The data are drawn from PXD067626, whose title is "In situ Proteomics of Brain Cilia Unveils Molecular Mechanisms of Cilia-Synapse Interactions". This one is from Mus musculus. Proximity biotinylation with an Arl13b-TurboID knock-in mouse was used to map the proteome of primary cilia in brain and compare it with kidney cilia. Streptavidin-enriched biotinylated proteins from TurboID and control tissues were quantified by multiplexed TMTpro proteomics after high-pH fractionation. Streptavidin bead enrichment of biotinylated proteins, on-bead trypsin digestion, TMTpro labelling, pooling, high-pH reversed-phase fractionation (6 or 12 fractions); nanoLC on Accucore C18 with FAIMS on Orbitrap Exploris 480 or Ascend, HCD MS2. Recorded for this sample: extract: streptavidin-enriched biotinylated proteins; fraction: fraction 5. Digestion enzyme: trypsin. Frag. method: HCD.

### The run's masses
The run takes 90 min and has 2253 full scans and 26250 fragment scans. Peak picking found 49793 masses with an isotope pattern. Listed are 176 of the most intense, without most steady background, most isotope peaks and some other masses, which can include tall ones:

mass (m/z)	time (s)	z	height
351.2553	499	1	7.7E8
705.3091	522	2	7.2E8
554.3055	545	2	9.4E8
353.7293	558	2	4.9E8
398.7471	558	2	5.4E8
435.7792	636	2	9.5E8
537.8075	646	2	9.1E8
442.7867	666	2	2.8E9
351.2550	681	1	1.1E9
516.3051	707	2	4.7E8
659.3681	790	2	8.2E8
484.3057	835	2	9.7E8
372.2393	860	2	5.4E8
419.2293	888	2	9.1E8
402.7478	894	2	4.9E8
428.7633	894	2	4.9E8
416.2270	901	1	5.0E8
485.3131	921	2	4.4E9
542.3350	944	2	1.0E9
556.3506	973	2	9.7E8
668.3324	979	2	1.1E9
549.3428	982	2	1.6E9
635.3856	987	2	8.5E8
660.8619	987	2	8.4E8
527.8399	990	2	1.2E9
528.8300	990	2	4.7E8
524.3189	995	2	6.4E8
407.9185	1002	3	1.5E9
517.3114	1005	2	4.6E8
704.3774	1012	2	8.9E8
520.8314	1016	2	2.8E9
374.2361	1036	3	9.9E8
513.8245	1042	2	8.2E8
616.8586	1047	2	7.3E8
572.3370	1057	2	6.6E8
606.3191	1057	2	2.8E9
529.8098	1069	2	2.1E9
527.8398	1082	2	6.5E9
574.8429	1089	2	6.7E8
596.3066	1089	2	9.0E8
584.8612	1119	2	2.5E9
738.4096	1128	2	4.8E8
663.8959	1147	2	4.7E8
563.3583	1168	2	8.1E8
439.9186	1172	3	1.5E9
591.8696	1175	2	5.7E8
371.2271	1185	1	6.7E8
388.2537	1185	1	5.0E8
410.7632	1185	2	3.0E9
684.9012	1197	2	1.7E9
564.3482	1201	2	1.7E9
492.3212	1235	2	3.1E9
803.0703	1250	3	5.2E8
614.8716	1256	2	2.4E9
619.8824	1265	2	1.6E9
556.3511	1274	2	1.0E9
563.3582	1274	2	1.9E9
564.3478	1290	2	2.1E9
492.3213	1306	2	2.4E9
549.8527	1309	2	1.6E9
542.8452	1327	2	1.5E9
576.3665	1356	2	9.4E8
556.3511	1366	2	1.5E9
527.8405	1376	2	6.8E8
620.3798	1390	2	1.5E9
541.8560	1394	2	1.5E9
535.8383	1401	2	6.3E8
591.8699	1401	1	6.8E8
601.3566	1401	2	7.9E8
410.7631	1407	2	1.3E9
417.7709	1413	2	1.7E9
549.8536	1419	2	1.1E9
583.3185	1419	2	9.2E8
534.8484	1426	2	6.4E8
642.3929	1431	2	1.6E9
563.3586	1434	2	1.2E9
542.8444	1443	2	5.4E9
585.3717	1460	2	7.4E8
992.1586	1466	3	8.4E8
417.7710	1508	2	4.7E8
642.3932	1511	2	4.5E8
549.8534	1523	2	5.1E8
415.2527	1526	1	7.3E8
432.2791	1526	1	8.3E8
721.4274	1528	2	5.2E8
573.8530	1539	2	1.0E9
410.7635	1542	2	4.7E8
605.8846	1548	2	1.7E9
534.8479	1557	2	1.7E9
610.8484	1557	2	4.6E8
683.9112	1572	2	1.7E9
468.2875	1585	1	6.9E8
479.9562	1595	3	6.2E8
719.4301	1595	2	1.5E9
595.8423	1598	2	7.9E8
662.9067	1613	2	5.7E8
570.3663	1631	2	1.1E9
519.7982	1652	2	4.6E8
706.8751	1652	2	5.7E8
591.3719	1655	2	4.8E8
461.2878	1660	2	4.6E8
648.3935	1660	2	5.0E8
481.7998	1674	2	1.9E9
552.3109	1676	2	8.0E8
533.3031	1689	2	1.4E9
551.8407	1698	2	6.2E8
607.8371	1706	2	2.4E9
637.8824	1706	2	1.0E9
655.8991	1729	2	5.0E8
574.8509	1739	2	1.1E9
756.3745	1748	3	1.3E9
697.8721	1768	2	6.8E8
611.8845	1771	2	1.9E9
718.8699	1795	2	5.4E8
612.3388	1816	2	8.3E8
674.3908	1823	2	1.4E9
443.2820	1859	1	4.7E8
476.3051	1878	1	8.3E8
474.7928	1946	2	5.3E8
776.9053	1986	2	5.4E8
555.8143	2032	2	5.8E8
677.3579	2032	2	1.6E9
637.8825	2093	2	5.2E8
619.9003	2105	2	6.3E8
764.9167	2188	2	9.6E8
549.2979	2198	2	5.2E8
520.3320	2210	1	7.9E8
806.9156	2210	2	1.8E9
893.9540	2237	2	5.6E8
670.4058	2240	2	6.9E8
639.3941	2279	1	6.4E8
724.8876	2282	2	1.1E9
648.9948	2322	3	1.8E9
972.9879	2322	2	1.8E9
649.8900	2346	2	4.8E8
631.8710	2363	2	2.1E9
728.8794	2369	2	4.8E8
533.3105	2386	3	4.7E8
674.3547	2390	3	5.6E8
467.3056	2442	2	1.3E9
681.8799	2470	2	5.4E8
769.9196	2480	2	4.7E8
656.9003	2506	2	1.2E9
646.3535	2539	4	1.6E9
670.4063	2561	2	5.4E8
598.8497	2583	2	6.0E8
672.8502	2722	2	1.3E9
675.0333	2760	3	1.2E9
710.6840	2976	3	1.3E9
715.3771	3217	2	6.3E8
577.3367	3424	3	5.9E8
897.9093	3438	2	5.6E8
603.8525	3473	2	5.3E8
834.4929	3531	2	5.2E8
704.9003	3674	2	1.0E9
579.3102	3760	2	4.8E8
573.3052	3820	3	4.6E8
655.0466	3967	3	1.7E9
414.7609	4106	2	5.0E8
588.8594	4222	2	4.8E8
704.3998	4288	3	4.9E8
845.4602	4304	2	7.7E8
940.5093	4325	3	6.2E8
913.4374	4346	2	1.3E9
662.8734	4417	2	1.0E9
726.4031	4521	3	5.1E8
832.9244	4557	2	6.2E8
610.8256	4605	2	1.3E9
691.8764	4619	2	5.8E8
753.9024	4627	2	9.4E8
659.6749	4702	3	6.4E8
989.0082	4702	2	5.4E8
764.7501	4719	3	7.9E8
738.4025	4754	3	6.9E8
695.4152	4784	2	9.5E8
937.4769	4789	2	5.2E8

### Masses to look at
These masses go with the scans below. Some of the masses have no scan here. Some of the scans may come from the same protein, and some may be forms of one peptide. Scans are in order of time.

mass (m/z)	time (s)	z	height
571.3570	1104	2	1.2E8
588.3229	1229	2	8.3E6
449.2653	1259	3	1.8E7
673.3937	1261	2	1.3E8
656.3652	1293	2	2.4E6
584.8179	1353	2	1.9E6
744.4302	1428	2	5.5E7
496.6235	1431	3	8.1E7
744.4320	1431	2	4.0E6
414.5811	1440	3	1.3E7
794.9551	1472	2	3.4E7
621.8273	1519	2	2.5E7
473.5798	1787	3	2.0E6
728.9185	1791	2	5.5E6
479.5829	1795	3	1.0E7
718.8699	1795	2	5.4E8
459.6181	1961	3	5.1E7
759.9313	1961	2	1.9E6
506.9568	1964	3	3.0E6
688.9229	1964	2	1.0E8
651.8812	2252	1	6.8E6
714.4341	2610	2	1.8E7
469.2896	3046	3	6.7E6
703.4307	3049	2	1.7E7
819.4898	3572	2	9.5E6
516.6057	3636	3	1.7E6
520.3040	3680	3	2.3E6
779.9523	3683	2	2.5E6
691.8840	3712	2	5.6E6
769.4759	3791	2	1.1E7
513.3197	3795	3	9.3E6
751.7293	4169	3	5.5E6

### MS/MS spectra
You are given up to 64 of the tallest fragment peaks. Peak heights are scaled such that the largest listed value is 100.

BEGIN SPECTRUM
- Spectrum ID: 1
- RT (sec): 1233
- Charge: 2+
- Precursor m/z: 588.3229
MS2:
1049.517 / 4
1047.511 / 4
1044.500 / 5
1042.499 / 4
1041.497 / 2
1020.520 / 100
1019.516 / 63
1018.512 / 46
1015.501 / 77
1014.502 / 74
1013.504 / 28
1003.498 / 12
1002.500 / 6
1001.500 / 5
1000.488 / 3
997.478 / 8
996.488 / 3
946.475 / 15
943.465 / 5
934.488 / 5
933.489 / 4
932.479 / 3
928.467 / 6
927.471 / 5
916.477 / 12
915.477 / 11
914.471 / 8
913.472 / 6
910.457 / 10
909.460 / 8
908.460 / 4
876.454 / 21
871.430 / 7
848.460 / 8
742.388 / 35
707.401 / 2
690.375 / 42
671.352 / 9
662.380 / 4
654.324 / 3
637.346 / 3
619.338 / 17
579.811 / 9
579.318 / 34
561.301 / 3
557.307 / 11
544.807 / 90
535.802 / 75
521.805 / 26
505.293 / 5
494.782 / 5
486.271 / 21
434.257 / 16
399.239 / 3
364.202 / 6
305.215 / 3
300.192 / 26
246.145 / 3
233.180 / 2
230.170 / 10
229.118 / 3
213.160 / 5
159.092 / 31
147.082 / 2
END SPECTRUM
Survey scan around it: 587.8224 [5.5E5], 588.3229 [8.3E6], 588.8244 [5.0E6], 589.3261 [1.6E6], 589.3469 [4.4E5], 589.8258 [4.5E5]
Peptide: no reliable match

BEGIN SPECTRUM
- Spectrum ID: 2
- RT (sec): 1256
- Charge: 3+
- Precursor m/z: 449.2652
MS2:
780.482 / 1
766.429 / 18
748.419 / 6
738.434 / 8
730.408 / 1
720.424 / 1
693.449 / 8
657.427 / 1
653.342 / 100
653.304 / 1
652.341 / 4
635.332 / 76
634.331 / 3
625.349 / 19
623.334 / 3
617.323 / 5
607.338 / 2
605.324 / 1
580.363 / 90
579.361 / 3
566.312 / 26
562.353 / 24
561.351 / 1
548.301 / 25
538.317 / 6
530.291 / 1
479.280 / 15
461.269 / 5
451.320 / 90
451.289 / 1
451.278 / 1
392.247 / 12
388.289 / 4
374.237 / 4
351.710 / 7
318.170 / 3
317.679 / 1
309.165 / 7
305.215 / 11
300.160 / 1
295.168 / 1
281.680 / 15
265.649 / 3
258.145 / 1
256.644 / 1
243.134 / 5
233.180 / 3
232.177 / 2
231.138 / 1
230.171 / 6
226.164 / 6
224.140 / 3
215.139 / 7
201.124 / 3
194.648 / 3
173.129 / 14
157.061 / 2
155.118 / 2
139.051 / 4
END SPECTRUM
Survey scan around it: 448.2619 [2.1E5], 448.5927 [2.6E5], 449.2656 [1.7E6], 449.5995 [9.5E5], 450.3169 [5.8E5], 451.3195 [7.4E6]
Peptide: (tmtpro)-SSSSLEK(tmtpro) [99%]
From: Actin, cytoplasmic 2 (Actg1, P63260) (or a close relative)
Interpreted peaks:
653.342 → b4
451.320 → y1
580.363 → y2
635.332 → b4-H2O
566.312 → b3
548.301 → b3-H2O
562.353 → y2-H2O
625.349 → a4
766.429 → b5
281.680 → y2-H2O(2+)
479.280 → b2
173.129 → internal SL-CO
392.247 → b1
305.215 → whole tag
693.449 → y3
738.434 → a5
215.139 → internal LE-CO
538.317 → a3
748.419 → b5-H2O
226.164 → y1(2+)
461.269 → b2-H2O
243.134 → internal LE
201.124 → internal SL
780.482 → y4

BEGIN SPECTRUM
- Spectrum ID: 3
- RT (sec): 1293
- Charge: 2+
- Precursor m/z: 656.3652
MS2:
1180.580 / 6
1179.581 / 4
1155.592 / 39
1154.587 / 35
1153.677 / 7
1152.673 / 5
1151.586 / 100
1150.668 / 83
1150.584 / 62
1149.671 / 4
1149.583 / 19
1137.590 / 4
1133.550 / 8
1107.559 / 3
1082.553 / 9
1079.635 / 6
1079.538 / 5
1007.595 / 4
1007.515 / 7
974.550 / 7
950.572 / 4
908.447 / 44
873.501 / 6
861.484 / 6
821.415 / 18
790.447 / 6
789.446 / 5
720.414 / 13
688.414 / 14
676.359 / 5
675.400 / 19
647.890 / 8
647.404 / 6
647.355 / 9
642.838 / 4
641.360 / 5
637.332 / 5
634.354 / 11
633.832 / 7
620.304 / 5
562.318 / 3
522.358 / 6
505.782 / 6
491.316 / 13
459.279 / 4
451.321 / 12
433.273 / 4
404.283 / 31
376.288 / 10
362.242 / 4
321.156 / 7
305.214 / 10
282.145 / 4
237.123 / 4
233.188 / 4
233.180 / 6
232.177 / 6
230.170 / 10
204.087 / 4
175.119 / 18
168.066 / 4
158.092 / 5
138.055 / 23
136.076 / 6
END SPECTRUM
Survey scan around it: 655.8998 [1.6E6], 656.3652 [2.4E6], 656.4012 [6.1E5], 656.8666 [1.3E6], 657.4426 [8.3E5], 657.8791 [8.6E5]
Peptide: (tmtpro)-VSPSPTTYR [99%]
From: Breakpoint cluster region protein (Bcr, Q6PAJ1)
Interpreted peaks:
908.447 → y8
404.283 → b1
675.400 → b4
175.119 → y1
821.415 → y7
491.316 → b2
376.288 → a1
305.214 → whole tag
647.355 → precursor-H2O(2+)
974.550 → b7
321.156 → y2-NH3
873.501 → b6
136.076 → Imm-Y
647.404 → a4
620.304 → y5-NH3
637.332 → y5
158.092 → y1-NH3
282.145 → internal PSP

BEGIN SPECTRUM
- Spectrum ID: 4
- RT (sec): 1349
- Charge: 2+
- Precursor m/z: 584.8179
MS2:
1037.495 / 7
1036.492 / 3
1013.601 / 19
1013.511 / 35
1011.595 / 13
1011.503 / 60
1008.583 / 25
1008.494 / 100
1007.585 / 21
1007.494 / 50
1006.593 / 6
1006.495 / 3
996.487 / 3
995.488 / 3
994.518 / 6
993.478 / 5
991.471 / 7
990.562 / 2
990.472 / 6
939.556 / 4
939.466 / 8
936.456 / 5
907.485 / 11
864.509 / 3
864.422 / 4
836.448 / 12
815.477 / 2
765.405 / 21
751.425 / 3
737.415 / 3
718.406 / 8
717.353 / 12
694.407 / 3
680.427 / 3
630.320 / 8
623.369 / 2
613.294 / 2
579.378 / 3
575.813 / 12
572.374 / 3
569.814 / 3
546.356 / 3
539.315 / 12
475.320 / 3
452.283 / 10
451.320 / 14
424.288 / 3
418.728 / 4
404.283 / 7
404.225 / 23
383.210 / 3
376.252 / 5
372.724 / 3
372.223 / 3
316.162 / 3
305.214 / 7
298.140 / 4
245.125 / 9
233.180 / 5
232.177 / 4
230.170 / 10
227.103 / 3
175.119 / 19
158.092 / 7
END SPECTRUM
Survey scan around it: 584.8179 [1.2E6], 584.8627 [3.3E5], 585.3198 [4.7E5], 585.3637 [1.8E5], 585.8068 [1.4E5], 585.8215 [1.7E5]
Peptide: (tmtpro)-FSPEAASR [99%]
From: Suppressor of tumorigenicity 7 protein (St7, Q99M96)
Interpreted peaks:
404.225 → y4
765.405 → b4
175.119 → y1
717.353 → y7
836.448 → b5
539.315 → b2
575.813 → precursor-H2O(2+)
907.485 → b6
452.283 → b1
245.125 → y2-NH3
630.320 → y6
158.092 → y1-NH3
305.214 → whole tag
994.518 → b7
298.140 → internal PEA
737.415 → a4
424.288 → a1
316.162 → y3-NH3
613.294 → y6-NH3

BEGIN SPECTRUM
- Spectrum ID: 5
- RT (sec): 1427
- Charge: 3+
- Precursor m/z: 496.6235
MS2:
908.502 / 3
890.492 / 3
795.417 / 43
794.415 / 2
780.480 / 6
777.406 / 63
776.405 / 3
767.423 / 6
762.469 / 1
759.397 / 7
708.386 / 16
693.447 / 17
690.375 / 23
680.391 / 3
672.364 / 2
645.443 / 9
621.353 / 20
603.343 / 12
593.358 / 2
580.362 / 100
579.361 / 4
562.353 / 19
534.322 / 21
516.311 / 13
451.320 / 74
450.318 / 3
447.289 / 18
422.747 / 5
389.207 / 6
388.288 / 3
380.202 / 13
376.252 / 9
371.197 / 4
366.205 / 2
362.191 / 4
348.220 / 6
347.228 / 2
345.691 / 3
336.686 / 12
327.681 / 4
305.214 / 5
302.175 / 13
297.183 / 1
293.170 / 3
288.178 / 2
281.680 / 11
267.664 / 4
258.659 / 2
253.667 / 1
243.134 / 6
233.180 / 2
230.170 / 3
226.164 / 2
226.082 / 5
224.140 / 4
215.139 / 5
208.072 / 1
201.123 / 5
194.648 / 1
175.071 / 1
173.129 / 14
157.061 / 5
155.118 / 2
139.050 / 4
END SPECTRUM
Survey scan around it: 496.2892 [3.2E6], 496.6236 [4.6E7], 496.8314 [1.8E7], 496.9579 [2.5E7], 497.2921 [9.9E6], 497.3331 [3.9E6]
Against scan 2, the neutral mass is about 142.07 Da heavier. Shared peaks include that scan's y1, y1(2+), y2, y3 and y4. Moved by the same mass: scan 2's b1 to 534.322 (b3 here), b2 to 621.353 (b4 here), b3 to 708.386 (b5 here), b4 to 795.417 (b6 here), b5 to 908.502 (b7 here).
Peptide: (tmtpro)-AASSSSLEK(tmtpro) [99%]
From: Actin, cytoplasmic 2 (Actg1, P63260) (or a close relative)
Interpreted peaks:
580.362 → y2
451.320 → y1
777.406 → b6-H2O
795.417 → b6
690.375 → b5-H2O
534.322 → b3
621.353 → b4
562.353 → y2-H2O
447.289 → b2
693.447 → y3
708.386 → b5
173.129 → internal SL-CO
516.311 → b3-H2O
603.343 → b4-H2O
281.680 → y2-H2O(2+)
376.252 → b1
780.480 → y4
767.423 → a6
243.134 → internal LE
157.061 → internal SS-H2O
305.214 → whole tag
215.139 → internal LE-CO
201.123 → internal SL
908.502 → b7
680.391 → a5
890.492 → b7-H2O
226.164 → y1(2+)
593.358 → a4
347.228 → y3(2+)
175.071 → internal SS
762.469 → y4-H2O

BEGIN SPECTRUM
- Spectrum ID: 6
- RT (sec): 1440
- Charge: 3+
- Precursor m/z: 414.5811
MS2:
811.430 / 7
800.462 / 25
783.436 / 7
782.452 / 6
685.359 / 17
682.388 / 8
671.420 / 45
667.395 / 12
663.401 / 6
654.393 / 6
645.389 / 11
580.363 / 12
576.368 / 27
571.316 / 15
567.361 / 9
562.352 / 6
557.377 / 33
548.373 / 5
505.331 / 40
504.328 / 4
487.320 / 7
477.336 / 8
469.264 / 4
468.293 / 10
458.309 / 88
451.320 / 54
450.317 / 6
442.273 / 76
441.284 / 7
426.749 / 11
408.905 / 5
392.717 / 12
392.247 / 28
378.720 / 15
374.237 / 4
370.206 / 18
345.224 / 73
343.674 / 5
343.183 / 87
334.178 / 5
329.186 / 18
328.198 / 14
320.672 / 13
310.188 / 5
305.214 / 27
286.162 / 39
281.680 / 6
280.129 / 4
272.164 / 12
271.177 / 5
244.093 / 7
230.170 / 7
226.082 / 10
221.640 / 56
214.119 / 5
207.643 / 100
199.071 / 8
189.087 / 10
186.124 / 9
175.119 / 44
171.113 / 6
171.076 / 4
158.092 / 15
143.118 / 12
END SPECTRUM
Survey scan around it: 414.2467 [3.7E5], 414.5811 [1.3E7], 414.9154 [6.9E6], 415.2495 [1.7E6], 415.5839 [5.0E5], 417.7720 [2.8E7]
Peptide: (tmtpro)-HENVIGIR [99%]
From: Mitogen-activated protein kinase 3 (Mapk3, Q63844)
Interpreted peaks:
458.309 → y4
343.183 → b3(2+)
442.273 → b1
345.224 → y3
221.640 → b1(2+)
671.420 → y6
175.119 → y1
286.162 → b2(2+)
557.377 → y5
305.214 → whole tag
800.462 → y7
685.359 → b3
158.092 → y1-NH3
571.316 → b2
328.198 → y3-NH3
143.118 → internal IG-CO
392.717 → b4(2+)
226.082 → internal EN-H2O
186.124 → internal NV-CO
441.284 → y4-NH3
783.436 → y7-NH3
244.093 → internal EN
171.113 → internal IG
654.393 → y6-NH3
782.452 → y7-H2O
408.905 → precursor-NH3(3+)
214.119 → internal NV
334.178 → b3-H2O(2+)
271.177 → y2-NH3

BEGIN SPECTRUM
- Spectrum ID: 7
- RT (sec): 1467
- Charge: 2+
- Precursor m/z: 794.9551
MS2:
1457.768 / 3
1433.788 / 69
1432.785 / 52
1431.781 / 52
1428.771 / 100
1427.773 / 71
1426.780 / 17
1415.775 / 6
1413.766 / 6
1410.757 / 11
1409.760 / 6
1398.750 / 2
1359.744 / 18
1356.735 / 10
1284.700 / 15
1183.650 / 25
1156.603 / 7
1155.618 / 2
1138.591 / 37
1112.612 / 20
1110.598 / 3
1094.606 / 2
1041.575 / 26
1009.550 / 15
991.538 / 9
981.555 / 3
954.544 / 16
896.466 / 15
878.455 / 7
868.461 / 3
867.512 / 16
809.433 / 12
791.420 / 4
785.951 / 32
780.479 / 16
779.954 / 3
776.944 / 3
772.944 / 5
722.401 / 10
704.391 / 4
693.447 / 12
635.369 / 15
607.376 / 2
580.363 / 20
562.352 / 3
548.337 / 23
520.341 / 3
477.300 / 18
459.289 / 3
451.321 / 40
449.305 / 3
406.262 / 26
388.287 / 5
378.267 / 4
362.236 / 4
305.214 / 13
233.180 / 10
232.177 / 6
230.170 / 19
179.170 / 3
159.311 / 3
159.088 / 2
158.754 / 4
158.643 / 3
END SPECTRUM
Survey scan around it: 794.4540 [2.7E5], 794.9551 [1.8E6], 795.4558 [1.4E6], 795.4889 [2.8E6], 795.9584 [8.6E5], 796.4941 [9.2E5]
Compared with scan 5, the neutral mass is about 101.05 Da heavier. The peaks in common include that scan's y1, y2, y3 and y4. Moved by the same mass: scan 5's b1 to 477.300 (b2 here), b2 to 548.337 (b3 here), b3 to 635.369 (b4 here), b4 to 722.401 (b5 here), b5 to 809.433 (b6 here).
Peptide: (tmtpro)-TAASSSSLEK(tmtpro) [99%]
From: Actin, cytoplasmic 2 (Actg1, P63260) (or a close relative)
Interpreted peaks:
451.321 → y1
1138.591 → b9
785.951 → precursor-H2O(2+)
1041.575 → y7
406.262 → b1
1183.650 → y9
548.337 → b3
1112.612 → y8
580.363 → y2
477.300 → b2
954.544 → y6
867.512 → y5
780.479 → y4
896.466 → b7
1009.550 → b8
635.369 → b4
305.214 → whole tag
809.433 → b6
693.447 → y3
722.401 → b5
991.538 → b8-H2O
878.455 → b7-H2O
791.420 → b6-H2O
378.267 → a1
704.391 → b5-H2O
520.341 → a3
1110.598 → a9
981.555 → a8
449.305 → a2
562.352 → y2-H2O
459.289 → b2-H2O
607.376 → a4
1094.606 → y8-H2O

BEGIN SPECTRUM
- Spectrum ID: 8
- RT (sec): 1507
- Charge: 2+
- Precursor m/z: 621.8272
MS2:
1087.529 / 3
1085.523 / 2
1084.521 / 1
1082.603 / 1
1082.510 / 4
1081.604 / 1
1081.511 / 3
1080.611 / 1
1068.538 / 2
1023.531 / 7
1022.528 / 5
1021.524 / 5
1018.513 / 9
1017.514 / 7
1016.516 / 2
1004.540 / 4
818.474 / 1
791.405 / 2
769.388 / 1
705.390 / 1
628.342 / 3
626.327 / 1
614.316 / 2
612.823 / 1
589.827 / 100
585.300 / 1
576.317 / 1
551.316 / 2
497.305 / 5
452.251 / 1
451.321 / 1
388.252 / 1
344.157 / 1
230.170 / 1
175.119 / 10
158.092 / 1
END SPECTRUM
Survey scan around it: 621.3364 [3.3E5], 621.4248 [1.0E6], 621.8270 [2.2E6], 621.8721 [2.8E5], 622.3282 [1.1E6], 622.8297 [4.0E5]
Peptide: (tmtpro)-M(ox)YPGIADR [40%] / (tmtpro)-M(ox)YPGLADR [40%] / something else [20%]
Leucine and isoleucine cannot be told apart here.
From: Actin, cytoplasmic 2 (Actg1, P63260) (or a close relative), if the peptide is right
Interpreted peaks for the leading candidate:
589.827 → precursor-CH4SO(2+)
175.119 → y1
1004.540 → b7-CH4SO
628.342 → y6
1068.538 → b7
791.405 → y7
551.316 → b2-CH4SO
705.390 → b4-CH4SO
818.474 → b5-CH4SO
769.388 → b4
612.823 → precursor-H2O(2+)
452.251 → b1
158.092 → y1-NH3
344.157 → y3-NH3

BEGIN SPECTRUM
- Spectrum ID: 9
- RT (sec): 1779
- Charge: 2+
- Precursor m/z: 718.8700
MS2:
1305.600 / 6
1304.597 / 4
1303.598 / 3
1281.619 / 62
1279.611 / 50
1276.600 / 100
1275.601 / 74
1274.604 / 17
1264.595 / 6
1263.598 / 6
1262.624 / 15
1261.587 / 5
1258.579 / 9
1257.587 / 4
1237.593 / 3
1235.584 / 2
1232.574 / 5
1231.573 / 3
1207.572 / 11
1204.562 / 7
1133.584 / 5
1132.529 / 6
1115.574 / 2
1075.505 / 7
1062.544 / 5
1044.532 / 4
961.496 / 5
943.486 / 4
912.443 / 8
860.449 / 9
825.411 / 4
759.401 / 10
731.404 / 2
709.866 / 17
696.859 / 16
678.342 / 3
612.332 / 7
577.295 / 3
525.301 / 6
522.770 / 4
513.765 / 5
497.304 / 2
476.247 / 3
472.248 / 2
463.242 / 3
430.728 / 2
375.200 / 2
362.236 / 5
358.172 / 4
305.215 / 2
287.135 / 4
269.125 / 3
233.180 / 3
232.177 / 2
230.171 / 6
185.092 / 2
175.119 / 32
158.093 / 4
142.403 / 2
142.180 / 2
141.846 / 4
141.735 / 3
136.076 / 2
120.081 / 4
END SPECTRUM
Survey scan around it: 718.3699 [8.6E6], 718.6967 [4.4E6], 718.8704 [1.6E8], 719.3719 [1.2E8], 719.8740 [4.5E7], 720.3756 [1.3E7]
Peptide: (tmtpro)-GYSFTTTAER [99%]
From: Actin, cytoplasmic 2 (Actg1, P63260) (or a close relative)
Interpreted peaks:
175.119 → y1
709.866 → precursor-H2O(2+)
1262.624 → b9
759.401 → b4
860.449 → b5
912.443 → y8
1075.505 → y9
612.332 → b3
525.301 → b2
362.236 → b1
961.496 → b6
1133.584 → b8
1062.544 → b7
120.081 → Imm-F
287.135 → y2-NH3
358.172 → y3-NH3
158.093 → y1-NH3
825.411 → y7
943.486 → b6-H2O
1044.532 → b7-H2O
678.342 → y6
577.295 → y5
476.247 → y4
1115.574 → b8-H2O
375.200 → y3
731.404 → a4
136.076 → Imm-Y
305.215 → whole tag
497.304 → a2

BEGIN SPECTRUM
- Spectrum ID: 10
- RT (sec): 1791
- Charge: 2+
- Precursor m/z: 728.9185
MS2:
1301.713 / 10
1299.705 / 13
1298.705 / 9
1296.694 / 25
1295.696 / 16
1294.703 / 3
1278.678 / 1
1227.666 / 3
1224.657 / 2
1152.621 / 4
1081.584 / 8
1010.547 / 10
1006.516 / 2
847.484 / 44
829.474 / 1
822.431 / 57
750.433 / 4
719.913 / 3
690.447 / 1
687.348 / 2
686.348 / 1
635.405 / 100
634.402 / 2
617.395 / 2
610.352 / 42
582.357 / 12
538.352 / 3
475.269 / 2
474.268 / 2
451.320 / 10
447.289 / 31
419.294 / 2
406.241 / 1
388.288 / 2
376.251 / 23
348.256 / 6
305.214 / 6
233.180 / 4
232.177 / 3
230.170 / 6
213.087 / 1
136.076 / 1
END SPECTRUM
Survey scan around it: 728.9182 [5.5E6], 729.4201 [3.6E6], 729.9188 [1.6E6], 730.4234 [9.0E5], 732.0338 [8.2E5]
Peptide: (tmtpro)-AAYPDPSK(tmtpro) [99%]
From: Tyrosine--tRNA ligase, cytoplasmic (Yars1, Q91WQ3)
Interpreted peaks:
635.405 → y3
822.431 → b5
847.484 → y5
610.352 → b3
447.289 → b2
376.251 → b1
582.357 → a3
451.320 → y1
1010.547 → y6
1081.584 → y7
348.256 → a1
305.214 → whole tag
750.433 → y4
538.352 → y2
719.913 → precursor-H2O(2+)
419.294 → a2
1006.516 → b7
617.395 → y3-H2O
136.076 → Imm-Y
213.087 → internal PD
829.474 → y5-H2O

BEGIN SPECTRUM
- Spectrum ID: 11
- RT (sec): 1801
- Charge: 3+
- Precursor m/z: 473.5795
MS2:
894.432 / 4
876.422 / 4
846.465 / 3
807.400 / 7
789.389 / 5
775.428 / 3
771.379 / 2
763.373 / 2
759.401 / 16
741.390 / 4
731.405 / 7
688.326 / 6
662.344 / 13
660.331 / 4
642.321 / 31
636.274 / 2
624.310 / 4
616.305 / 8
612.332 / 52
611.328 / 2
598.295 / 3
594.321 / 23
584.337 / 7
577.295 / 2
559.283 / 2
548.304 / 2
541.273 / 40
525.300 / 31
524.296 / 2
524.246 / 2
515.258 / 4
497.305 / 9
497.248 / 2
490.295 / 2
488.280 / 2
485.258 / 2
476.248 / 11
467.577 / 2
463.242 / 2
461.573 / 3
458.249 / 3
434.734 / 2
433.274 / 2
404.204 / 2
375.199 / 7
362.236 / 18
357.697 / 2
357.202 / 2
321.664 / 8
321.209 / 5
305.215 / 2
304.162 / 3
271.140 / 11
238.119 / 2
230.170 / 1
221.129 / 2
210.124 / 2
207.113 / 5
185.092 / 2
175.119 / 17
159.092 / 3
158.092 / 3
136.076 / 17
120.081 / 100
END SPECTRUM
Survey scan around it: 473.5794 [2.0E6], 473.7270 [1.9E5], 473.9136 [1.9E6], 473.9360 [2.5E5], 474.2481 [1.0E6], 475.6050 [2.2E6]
Compared with scan 9, the neutral mass is about 18.01 Da lighter. The peaks in common include scan 9's b1, b2, b3, b4, y1, y3, y4 and y5. Shifted by that mass: scan 9's y6 to 660.331, y7 to 807.400, y8 to 894.432.
Peptide: (tmtpro)-GYSFT(-h2o)TTAER [80%] / (tmtpro)-GYSFTT(-h2o)TAER [10%]
The doubt is over which residue is modified.
From: Actin, cytoplasmic 2 (Actg1, P63260) (or a close relative)
Interpreted peaks for the leading candidate:
120.081 → Imm-F
612.332 → b3
525.300 → b2
642.321 → y6-H2O
594.321 → b3-H2O
362.236 → b1
175.119 → y1
136.076 → Imm-Y
759.401 → b4
476.248 → y4
497.305 → a2
321.664 → y6-H2O(2+)
807.400 → y7
584.337 → a3
375.199 → y3
731.405 → a4
789.389 → y7-H2O
894.432 → y8
741.390 → b4-H2O
660.331 → y6
876.422 → y8-H2O
304.162 → y2
158.092 → y1-NH3
185.092 → internal T(-h2o)T
305.215 → whole tag
559.283 → y5-H2O
577.295 → y5
467.577 → precursor-H2O(3+)
404.204 → y7(2+)

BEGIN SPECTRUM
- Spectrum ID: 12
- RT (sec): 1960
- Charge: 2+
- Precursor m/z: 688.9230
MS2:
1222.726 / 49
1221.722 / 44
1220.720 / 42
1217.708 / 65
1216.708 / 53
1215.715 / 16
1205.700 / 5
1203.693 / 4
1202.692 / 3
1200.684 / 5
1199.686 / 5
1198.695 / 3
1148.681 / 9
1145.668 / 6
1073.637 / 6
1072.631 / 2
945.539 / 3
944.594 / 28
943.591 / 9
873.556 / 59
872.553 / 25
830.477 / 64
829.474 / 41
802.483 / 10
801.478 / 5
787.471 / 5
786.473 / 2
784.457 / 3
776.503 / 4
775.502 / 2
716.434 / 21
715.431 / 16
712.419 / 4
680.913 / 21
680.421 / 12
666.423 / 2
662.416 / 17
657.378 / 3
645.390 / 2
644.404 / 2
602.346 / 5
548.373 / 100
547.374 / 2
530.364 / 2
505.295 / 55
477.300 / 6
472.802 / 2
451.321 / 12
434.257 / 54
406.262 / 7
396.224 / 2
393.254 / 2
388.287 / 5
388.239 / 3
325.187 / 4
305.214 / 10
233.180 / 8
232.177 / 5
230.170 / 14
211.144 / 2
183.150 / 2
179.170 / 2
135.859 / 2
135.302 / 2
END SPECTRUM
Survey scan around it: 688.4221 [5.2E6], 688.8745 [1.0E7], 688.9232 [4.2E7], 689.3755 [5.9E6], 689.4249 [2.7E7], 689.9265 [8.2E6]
Peptide: (tmtpro)-EAPLNPK(tmtpro) [99%]
From: Actin, cytoplasmic 2 (Actg1, P63260) (or a close relative)
Interpreted peaks:
548.373 → y2
505.295 → b2
434.257 → b1
829.474 → b5
872.553 → y5
662.416 → y3
715.431 → b4
451.321 → y1
305.214 → whole tag
943.591 → y6
406.262 → a1
477.300 → a2
801.478 → a5
602.346 → b3
325.187 → internal PLN
645.390 → y3-NH3
644.404 → y3-H2O
530.364 → y2-H2O
775.502 → y4
396.224 → internal APLN

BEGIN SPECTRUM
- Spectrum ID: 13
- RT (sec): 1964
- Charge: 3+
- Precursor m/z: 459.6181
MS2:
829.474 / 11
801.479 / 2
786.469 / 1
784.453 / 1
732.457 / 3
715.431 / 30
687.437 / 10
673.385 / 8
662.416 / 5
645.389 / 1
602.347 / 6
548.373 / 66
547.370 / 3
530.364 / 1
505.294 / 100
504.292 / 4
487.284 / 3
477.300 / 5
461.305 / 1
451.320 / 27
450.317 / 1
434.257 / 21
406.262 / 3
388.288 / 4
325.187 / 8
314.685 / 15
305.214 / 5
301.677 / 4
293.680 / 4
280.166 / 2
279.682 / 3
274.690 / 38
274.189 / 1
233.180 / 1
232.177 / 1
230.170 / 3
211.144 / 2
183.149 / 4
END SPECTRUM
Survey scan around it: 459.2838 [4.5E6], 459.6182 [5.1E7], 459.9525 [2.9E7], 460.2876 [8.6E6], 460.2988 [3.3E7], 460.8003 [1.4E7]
Same neutral mass as scan 12, in a different charge state and at about the same time. The peaks in common include that scan's b1, b2, b3, b4, b5, y1, y2 and y3.
Peptide: (tmtpro)-EAPLNPK(tmtpro) [99%]
From: Actin, cytoplasmic 2 (Actg1, P63260) (or a close relative)
Interpreted peaks:
505.294 → b2
548.373 → y2
274.690 → y2(2+)
715.431 → b4
451.320 → y1
434.257 → b1
829.474 → b5
687.437 → a4
325.187 → internal PLN
602.347 → b3
477.300 → a2
662.416 → y3
305.214 → whole tag
183.149 → internal PL-CO
406.262 → a1
487.284 → b2-H2O
801.479 → a5
211.144 → internal PL
645.389 → y3-NH3
530.364 → y2-H2O

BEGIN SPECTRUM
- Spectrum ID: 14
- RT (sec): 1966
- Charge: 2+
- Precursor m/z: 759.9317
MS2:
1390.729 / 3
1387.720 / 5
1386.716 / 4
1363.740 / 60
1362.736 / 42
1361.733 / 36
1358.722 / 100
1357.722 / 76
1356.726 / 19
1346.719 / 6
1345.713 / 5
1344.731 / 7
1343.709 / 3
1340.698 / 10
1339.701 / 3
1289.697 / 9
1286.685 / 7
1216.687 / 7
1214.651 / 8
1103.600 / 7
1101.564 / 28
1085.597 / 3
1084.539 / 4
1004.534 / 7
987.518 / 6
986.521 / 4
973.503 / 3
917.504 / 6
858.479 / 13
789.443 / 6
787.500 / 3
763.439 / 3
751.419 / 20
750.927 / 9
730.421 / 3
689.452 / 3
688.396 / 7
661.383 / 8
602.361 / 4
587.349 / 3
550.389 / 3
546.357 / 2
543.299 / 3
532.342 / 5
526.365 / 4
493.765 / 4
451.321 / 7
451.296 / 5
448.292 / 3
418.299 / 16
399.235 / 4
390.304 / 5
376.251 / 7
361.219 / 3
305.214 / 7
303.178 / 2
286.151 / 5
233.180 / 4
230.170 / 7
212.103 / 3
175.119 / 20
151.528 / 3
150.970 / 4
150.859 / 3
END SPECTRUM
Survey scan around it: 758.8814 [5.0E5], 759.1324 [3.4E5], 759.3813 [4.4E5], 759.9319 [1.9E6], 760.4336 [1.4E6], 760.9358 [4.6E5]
Peptide: (tmtpro)-LNEQQSVLQR [99%]
From: Structural maintenance of chromosomes protein 1A (Smc1a, Q9CU62)
Interpreted peaks:
1101.564 → y9
751.419 → precursor-NH3(2+)
175.119 → y1
418.299 → b1
858.479 → y7
750.927 → precursor-H2O(2+)
661.383 → b3
305.214 → whole tag
1103.600 → b7
1216.687 → b8
1004.534 → b6
789.443 → b4
987.518 → y8
917.504 → b5
390.304 → a1
532.342 → b2
286.151 → y2-NH3
1084.539 → y9-NH3
986.521 → b6-H2O
399.235 → y3-NH3
602.361 → y5
1085.597 → b7-H2O
730.421 → y6
303.178 → y2

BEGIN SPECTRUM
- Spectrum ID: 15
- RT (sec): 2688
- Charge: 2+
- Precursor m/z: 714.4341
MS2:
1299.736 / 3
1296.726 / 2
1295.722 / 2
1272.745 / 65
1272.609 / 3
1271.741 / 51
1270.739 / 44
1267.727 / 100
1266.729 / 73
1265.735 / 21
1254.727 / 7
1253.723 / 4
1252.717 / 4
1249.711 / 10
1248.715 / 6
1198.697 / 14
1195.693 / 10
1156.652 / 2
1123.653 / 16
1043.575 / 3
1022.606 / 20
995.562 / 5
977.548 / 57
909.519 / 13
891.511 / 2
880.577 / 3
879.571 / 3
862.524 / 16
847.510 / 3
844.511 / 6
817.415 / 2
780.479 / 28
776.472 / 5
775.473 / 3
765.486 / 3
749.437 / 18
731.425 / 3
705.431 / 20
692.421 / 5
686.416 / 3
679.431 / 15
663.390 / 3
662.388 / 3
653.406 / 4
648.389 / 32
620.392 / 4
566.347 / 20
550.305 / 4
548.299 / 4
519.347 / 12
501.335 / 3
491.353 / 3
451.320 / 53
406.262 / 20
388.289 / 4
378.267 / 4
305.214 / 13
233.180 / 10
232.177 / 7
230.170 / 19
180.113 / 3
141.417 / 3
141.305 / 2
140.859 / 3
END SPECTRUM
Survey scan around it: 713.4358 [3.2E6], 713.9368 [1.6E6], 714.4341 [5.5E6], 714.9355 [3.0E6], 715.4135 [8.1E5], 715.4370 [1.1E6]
Peptide: (tmtpro)-TLETLDK(tmtpro) [99%]
From: Ethanolamine-phosphate cytidylyltransferase (Pcyt2, Q922E4)
Interpreted peaks:
977.548 → b6
451.320 → y1
648.389 → b3
780.479 → y4
406.262 → b1
705.431 → precursor-H2O(2+)
1022.606 → y6
566.347 → y2
749.437 → b4
862.524 → b5
679.431 → y3
305.214 → whole tag
909.519 → y5
519.347 → b2
844.511 → b5-H2O
378.267 → a1
620.392 → a3
501.335 → b2-H2O
491.353 → a2
731.425 → b4-H2O
891.511 → y5-H2O

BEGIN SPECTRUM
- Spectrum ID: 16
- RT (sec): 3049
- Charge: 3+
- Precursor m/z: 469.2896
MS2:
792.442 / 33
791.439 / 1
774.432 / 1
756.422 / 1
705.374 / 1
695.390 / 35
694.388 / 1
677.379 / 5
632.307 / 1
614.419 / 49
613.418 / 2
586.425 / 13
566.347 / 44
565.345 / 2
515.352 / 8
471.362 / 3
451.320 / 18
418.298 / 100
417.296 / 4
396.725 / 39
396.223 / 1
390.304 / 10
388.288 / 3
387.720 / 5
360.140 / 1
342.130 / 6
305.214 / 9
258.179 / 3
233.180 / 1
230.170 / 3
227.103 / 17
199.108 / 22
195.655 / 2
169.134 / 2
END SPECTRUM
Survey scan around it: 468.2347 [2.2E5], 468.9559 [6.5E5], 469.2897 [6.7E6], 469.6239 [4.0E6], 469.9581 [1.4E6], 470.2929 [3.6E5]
Peptide: (tmtpro)-IPVPEDK(tmtpro) [99%]
From: ATP synthase peripheral stalk subunit d, mitochondrial (Atp5pd, Q9DCX2)
Interpreted peaks:
418.298 → b1
614.419 → b3
566.347 → y2
396.725 → y4(2+)
695.390 → y3
792.442 → y4
199.108 → internal PE-CO
451.320 → y1
227.103 → internal PE
586.425 → a3
390.304 → a1
305.214 → whole tag
515.352 → b2
342.130 → internal PED
677.379 → y3-H2O
387.720 → y4-H2O(2+)
774.432 → y4-H2O

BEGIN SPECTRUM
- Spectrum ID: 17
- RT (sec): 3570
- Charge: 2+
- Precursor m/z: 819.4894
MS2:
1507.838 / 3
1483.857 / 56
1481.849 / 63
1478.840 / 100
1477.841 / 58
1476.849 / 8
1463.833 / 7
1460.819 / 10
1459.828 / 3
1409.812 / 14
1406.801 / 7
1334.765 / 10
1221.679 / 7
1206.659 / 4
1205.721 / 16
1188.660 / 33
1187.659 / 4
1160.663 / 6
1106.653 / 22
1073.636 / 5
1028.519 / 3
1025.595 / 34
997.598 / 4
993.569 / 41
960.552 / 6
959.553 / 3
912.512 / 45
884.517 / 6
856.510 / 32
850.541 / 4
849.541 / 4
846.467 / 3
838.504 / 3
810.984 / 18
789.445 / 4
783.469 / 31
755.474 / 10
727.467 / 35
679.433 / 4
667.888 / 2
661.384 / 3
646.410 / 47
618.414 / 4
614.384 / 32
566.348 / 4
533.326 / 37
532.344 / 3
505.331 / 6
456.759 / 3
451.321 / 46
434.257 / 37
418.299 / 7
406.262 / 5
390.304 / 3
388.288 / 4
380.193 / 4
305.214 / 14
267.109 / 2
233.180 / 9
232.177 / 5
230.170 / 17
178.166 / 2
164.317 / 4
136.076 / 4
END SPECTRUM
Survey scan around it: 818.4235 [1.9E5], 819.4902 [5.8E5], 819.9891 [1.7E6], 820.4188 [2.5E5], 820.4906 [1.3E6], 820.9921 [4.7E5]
Peptide: (tmtpro)-LNEQGLLDK(tmtpro) [90%]
From: Glutamate receptor 2 (Gria2, P23819)
Interpreted peaks:
451.321 → y1
1106.653 → y7
810.984 → precursor-NH3(2+)
305.214 → whole tag
418.299 → b1
789.445 → b4
679.433 → y3
1187.659 → b8
566.348 → y2
850.541 → y5+i
849.541 → y5
661.384 → b3
390.304 → a1
846.467 → b5
959.553 → b6
532.344 → b2

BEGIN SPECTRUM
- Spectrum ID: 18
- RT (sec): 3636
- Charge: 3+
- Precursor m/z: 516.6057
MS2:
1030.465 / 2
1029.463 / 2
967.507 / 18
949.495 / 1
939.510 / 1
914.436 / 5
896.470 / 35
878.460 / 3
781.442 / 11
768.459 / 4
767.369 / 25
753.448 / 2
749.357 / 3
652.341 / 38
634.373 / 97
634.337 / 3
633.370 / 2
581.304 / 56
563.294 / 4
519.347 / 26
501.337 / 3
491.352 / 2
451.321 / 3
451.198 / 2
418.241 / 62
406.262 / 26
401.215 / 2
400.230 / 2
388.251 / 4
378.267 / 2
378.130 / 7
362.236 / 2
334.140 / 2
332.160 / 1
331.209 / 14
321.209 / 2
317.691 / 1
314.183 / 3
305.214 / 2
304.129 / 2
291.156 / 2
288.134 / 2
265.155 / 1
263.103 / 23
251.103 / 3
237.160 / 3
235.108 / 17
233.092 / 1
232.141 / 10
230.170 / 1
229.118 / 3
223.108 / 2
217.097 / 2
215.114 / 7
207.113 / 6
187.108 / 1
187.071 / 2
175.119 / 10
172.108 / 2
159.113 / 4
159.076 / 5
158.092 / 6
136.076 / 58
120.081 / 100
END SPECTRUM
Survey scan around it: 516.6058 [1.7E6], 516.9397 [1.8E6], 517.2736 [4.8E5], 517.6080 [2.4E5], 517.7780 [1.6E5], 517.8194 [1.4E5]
Peptide: (tmtpro)-TIDFDAYSVGR [99%]
From: Dihydropyrimidinase-related protein 1 (Crmp1, Q6P1J1)
Interpreted peaks:
120.081 → Imm-F
634.373 → b3
418.241 → y4
136.076 → Imm-Y
581.304 → y5
652.341 → y6
896.470 → b5
519.347 → b2
406.262 → b1
767.369 → y7
263.103 → internal DF
967.507 → b6
235.108 → internal AY
331.209 → y3
781.442 → b4
232.141 → y2
175.119 → y1
378.130 → internal DFD
215.114 → y2-NH3
207.113 → internal AY-CO
158.092 → y1-NH3
159.076 → internal DA-CO
914.436 → y8
159.113 → internal SV-CO
563.294 → y5-H2O
501.337 → b2-H2O
634.337 → y6-H2O
878.460 → b5-H2O
749.357 → y7-H2O
229.118 → internal ID
314.183 → y3-NH3
251.103 → internal YS
491.352 → a2
305.214 → whole tag
753.448 → a4
401.215 → y4-NH3
223.108 → internal YS-CO
400.230 → y4-H2O
291.156 → y5(2+)
187.071 → internal DA
1030.465 → y9+i
378.267 → a1
334.140 → internal FDA
1029.463 → y9
187.108 → internal SV
949.495 → b6-H2O
233.092 → internal YS-H2O
939.510 → a6

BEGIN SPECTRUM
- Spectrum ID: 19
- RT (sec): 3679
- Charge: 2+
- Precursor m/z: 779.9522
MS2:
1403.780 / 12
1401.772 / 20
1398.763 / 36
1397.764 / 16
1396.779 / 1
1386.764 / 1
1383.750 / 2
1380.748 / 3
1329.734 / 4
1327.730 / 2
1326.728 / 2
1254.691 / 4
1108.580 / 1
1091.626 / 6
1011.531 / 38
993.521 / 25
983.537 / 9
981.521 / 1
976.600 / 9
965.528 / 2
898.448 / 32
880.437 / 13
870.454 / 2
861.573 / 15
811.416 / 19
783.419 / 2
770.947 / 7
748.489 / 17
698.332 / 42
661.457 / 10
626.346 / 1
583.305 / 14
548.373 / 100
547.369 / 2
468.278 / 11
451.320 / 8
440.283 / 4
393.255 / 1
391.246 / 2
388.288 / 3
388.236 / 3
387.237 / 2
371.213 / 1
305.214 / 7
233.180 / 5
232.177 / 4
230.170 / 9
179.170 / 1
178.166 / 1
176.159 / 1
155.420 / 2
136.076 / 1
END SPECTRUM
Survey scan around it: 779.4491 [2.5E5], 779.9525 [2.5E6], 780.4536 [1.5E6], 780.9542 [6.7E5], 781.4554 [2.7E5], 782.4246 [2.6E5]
Peptide: (tmtpro)-YDDISLPK(tmtpro) [99%]
From: Suppressor of tumorigenicity 7 protein (St7, Q99M96) (or a close relative)
Interpreted peaks:
548.373 → y2
698.332 → b3
1011.531 → b6
898.448 → b5
993.521 → b6-H2O
811.416 → b4
748.489 → y4
861.573 → y5
583.305 → b2
880.437 → b5-H2O
468.278 → b1
661.457 → y3
983.537 → a6
976.600 → y6
451.320 → y1
305.214 → whole tag
770.947 → precursor-H2O(2+)
1091.626 → y7
440.283 → a1
783.419 → a4
870.454 → a5
1108.580 → b7
136.076 → Imm-Y

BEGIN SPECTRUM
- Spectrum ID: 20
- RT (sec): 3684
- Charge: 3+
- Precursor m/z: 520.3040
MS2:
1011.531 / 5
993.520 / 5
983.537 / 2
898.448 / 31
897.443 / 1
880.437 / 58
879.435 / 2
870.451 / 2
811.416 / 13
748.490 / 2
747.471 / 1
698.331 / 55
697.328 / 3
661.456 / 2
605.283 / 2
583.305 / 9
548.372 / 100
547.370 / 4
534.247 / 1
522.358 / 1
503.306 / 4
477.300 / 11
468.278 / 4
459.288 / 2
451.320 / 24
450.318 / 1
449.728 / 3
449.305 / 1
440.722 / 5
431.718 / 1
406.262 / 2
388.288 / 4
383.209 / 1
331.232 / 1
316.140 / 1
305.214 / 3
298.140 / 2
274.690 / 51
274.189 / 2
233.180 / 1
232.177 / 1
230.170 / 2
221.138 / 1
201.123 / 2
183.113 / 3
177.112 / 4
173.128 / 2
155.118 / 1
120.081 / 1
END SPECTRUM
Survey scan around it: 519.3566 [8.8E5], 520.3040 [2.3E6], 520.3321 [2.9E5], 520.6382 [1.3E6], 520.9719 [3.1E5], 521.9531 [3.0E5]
Same neutral mass as scan 19, at another charge and at about the same time. The peaks in common include scan 19's b3, b4, b5, b6, y1, y2, y3 and y4.
Peptide: (tmtpro)-YDDISLPK(tmtpro) [99%]
From: Suppressor of tumorigenicity 7 protein (St7, Q99M96) (or a close relative)
Interpreted peaks:
548.372 → y2
880.437 → b5-H2O
698.331 → b3
274.690 → y2(2+)
898.448 → b5
451.320 → y1
811.416 → b4
583.305 → b2
993.520 → b6-H2O
1011.531 → b6
468.278 → b1
305.214 → whole tag
183.113 → internal IS-H2O
173.128 → internal IS-CO
748.490 → y4
983.537 → a6
870.451 → a5
201.123 → internal IS
661.456 → y3
331.232 → y3(2+)

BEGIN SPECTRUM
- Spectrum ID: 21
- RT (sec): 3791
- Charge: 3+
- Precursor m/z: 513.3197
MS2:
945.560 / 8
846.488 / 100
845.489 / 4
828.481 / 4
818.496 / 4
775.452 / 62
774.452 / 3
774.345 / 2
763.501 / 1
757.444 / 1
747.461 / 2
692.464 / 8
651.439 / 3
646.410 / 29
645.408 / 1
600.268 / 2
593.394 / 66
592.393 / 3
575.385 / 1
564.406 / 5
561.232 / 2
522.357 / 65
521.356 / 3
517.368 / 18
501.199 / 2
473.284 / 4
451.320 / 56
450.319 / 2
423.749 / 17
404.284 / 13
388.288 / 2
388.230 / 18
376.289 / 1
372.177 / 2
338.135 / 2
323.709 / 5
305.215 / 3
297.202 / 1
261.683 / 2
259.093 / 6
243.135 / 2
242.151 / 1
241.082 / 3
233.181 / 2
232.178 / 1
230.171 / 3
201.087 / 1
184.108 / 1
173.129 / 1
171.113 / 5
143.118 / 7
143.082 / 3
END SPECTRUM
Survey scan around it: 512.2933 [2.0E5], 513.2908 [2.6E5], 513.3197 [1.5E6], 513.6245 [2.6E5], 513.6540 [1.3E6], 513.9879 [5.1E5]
Peptide: (tmtpro)-VLEEAVAAK(tmtpro) [99%]
From: Translation initiation factor eIF2B subunit alpha (Eif2b1, Q99LC8)
Interpreted peaks:
846.488 → b5
593.394 → y3
522.357 → y2
775.452 → b4
451.320 → y1
646.410 → b3
517.368 → b2
404.284 → b1
692.464 → y4
945.560 → b6
143.118 → internal AV-CO
259.093 → internal EE
171.113 → internal AV
828.481 → b5-H2O
818.496 → a5
305.215 → whole tag
241.082 → internal EE-H2O
143.082 → internal AA
261.683 → y2(2+)
372.177 → internal LEE
243.135 → internal LE
747.461 → a4
575.385 → y3-H2O
376.289 → a1
201.087 → internal EA
763.501 → y5
297.202 → y3(2+)
242.151 → internal AVA
757.444 → b4-H2O

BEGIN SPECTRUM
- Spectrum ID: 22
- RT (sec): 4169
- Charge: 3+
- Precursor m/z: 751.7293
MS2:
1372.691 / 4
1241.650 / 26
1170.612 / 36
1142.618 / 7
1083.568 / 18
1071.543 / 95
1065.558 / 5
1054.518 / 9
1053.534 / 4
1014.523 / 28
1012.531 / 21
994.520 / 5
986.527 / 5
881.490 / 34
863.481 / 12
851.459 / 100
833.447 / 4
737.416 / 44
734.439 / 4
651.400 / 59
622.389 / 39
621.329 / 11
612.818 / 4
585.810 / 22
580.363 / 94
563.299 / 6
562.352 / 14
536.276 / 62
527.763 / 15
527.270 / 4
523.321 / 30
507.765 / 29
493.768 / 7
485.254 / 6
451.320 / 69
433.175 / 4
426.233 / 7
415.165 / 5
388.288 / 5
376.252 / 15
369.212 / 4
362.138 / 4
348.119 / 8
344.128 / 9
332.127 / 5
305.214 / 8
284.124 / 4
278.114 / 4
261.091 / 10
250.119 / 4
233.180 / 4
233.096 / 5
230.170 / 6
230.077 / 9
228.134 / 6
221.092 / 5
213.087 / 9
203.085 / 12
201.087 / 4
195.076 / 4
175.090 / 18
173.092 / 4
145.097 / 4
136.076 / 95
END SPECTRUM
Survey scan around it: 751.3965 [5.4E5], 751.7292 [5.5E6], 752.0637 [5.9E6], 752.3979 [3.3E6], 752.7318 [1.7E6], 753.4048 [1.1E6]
Peptide: (tmtpro)-AFVDNYGVAMETAEK(tmtpro) [99%]
From: Breakpoint cluster region protein (Bcr, Q6PAJ1)
Interpreted peaks:
851.459 → b5
136.076 → Imm-Y
1071.543 → b7
580.363 → y2
451.320 → y1
651.400 → y3
737.416 → b4
622.389 → b3
1170.612 → b8
881.490 → y5
523.321 → b2
1014.523 → b6
1241.650 → b9
1012.531 → y6
1083.568 → y7
175.090 → internal AM-CO
376.252 → b1
562.352 → y2-H2O
863.481 → y5-H2O
203.085 → internal AM
261.091 → internal ME
230.077 → internal DN
1054.518 → b7-NH3
344.128 → internal MET-H2O
305.214 → whole tag
1142.618 → a8
228.134 → internal GVA
986.527 → a6
1065.558 → y7-H2O
994.520 → y6-H2O
332.127 → internal AME
233.096 → internal ME-CO
221.092 → internal YG
1372.691 → b10
362.138 → internal MET
734.439 → y4-H2O
145.097 → internal TA-CO
173.092 → internal TA
278.114 → internal NY
833.447 → b5-H2O
250.119 → internal NY-CO
1053.534 → b7-H2O
201.087 → internal AE
433.175 → internal AMET

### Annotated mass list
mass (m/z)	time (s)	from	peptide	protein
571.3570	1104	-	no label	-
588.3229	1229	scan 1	no label	-
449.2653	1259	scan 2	(tmtpro)-SSSSLEK(tmtpro)	Actg1 (or a close relative)
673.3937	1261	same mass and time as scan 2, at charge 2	(tmtpro)-SSSSLEK(tmtpro)	Actg1 (or a close relative)
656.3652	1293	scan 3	(tmtpro)-VSPSPTTYR	Bcr
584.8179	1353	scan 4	(tmtpro)-FSPEAASR	St7
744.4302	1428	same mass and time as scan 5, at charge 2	(tmtpro)-AASSSSLEK(tmtpro)	Actg1 (or a close relative)
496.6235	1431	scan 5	(tmtpro)-AASSSSLEK(tmtpro)	Actg1 (or a close relative)
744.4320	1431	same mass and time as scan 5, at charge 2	(tmtpro)-AASSSSLEK(tmtpro)	Actg1 (or a close relative)
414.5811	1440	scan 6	(tmtpro)-HENVIGIR	Mapk3
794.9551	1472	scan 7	(tmtpro)-TAASSSSLEK(tmtpro)	Actg1 (or a close relative)
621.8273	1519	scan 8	(tmtpro)-M(ox)YPGIADR (only a guess)	Actg1 (or a close relative), if the peptide is right
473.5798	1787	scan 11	(tmtpro)-GYSFT(-h2o)TTAER (site uncertain)	Actg1 (or a close relative)
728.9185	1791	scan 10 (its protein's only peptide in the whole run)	(tmtpro)-AAYPDPSK(tmtpro)	Yars1 (rests on one peptide)
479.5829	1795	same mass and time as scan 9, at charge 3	(tmtpro)-GYSFTTTAER	Actg1 (or a close relative)
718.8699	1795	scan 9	(tmtpro)-GYSFTTTAER	Actg1 (or a close relative)
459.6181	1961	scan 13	(tmtpro)-EAPLNPK(tmtpro)	Actg1 (or a close relative)
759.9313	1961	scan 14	(tmtpro)-LNEQQSVLQR	Smc1a
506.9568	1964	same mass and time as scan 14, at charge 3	(tmtpro)-LNEQQSVLQR	Smc1a
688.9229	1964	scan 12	(tmtpro)-EAPLNPK(tmtpro)	Actg1 (or a close relative)
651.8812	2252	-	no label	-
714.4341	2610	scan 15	(tmtpro)-TLETLDK(tmtpro)	Pcyt2
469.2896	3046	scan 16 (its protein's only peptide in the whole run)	(tmtpro)-IPVPEDK(tmtpro)	Atp5pd (rests on one peptide)
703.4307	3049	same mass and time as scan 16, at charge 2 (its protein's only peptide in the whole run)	(tmtpro)-IPVPEDK(tmtpro)	Atp5pd (rests on one peptide)
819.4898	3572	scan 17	(tmtpro)-LNEQGLLDK(tmtpro)	Gria2
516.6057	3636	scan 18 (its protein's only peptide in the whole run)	(tmtpro)-TIDFDAYSVGR	Crmp1 (rests on one peptide)
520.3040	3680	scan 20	(tmtpro)-YDDISLPK(tmtpro)	St7 (or a close relative)
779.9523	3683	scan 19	(tmtpro)-YDDISLPK(tmtpro)	St7 (or a close relative)
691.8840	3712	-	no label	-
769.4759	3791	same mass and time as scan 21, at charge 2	(tmtpro)-VLEEAVAAK(tmtpro)	Eif2b1
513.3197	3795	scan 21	(tmtpro)-VLEEAVAAK(tmtpro)	Eif2b1
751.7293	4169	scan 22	(tmtpro)-AFVDNYGVAMETAEK(tmtpro)	Bcr

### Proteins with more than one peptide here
- Scans 2, 5, 7, 9, 11, 12 and 13: 5 peptides of Actin, cytoplasmic 2 (Actg1, P63260). These scans cover residues 107-113, 197-206 and 229-238 of its 375 residues. Each could also come from a close relative. Scan 8 may belong here too.
- Scans 3 and 22: 2 peptides of Breakpoint cluster region protein (Bcr, Q6PAJ1). These scans cover residues 355-363 and 592-606 of its 1270 residues.
- Scans 4, 19 and 20: 2 peptides of Suppressor of tumorigenicity 7 protein (St7, Q99M96). These scans cover residues 358-365 and 385-392 of its 577 residues. 1 of the peptides could also come from a close relative.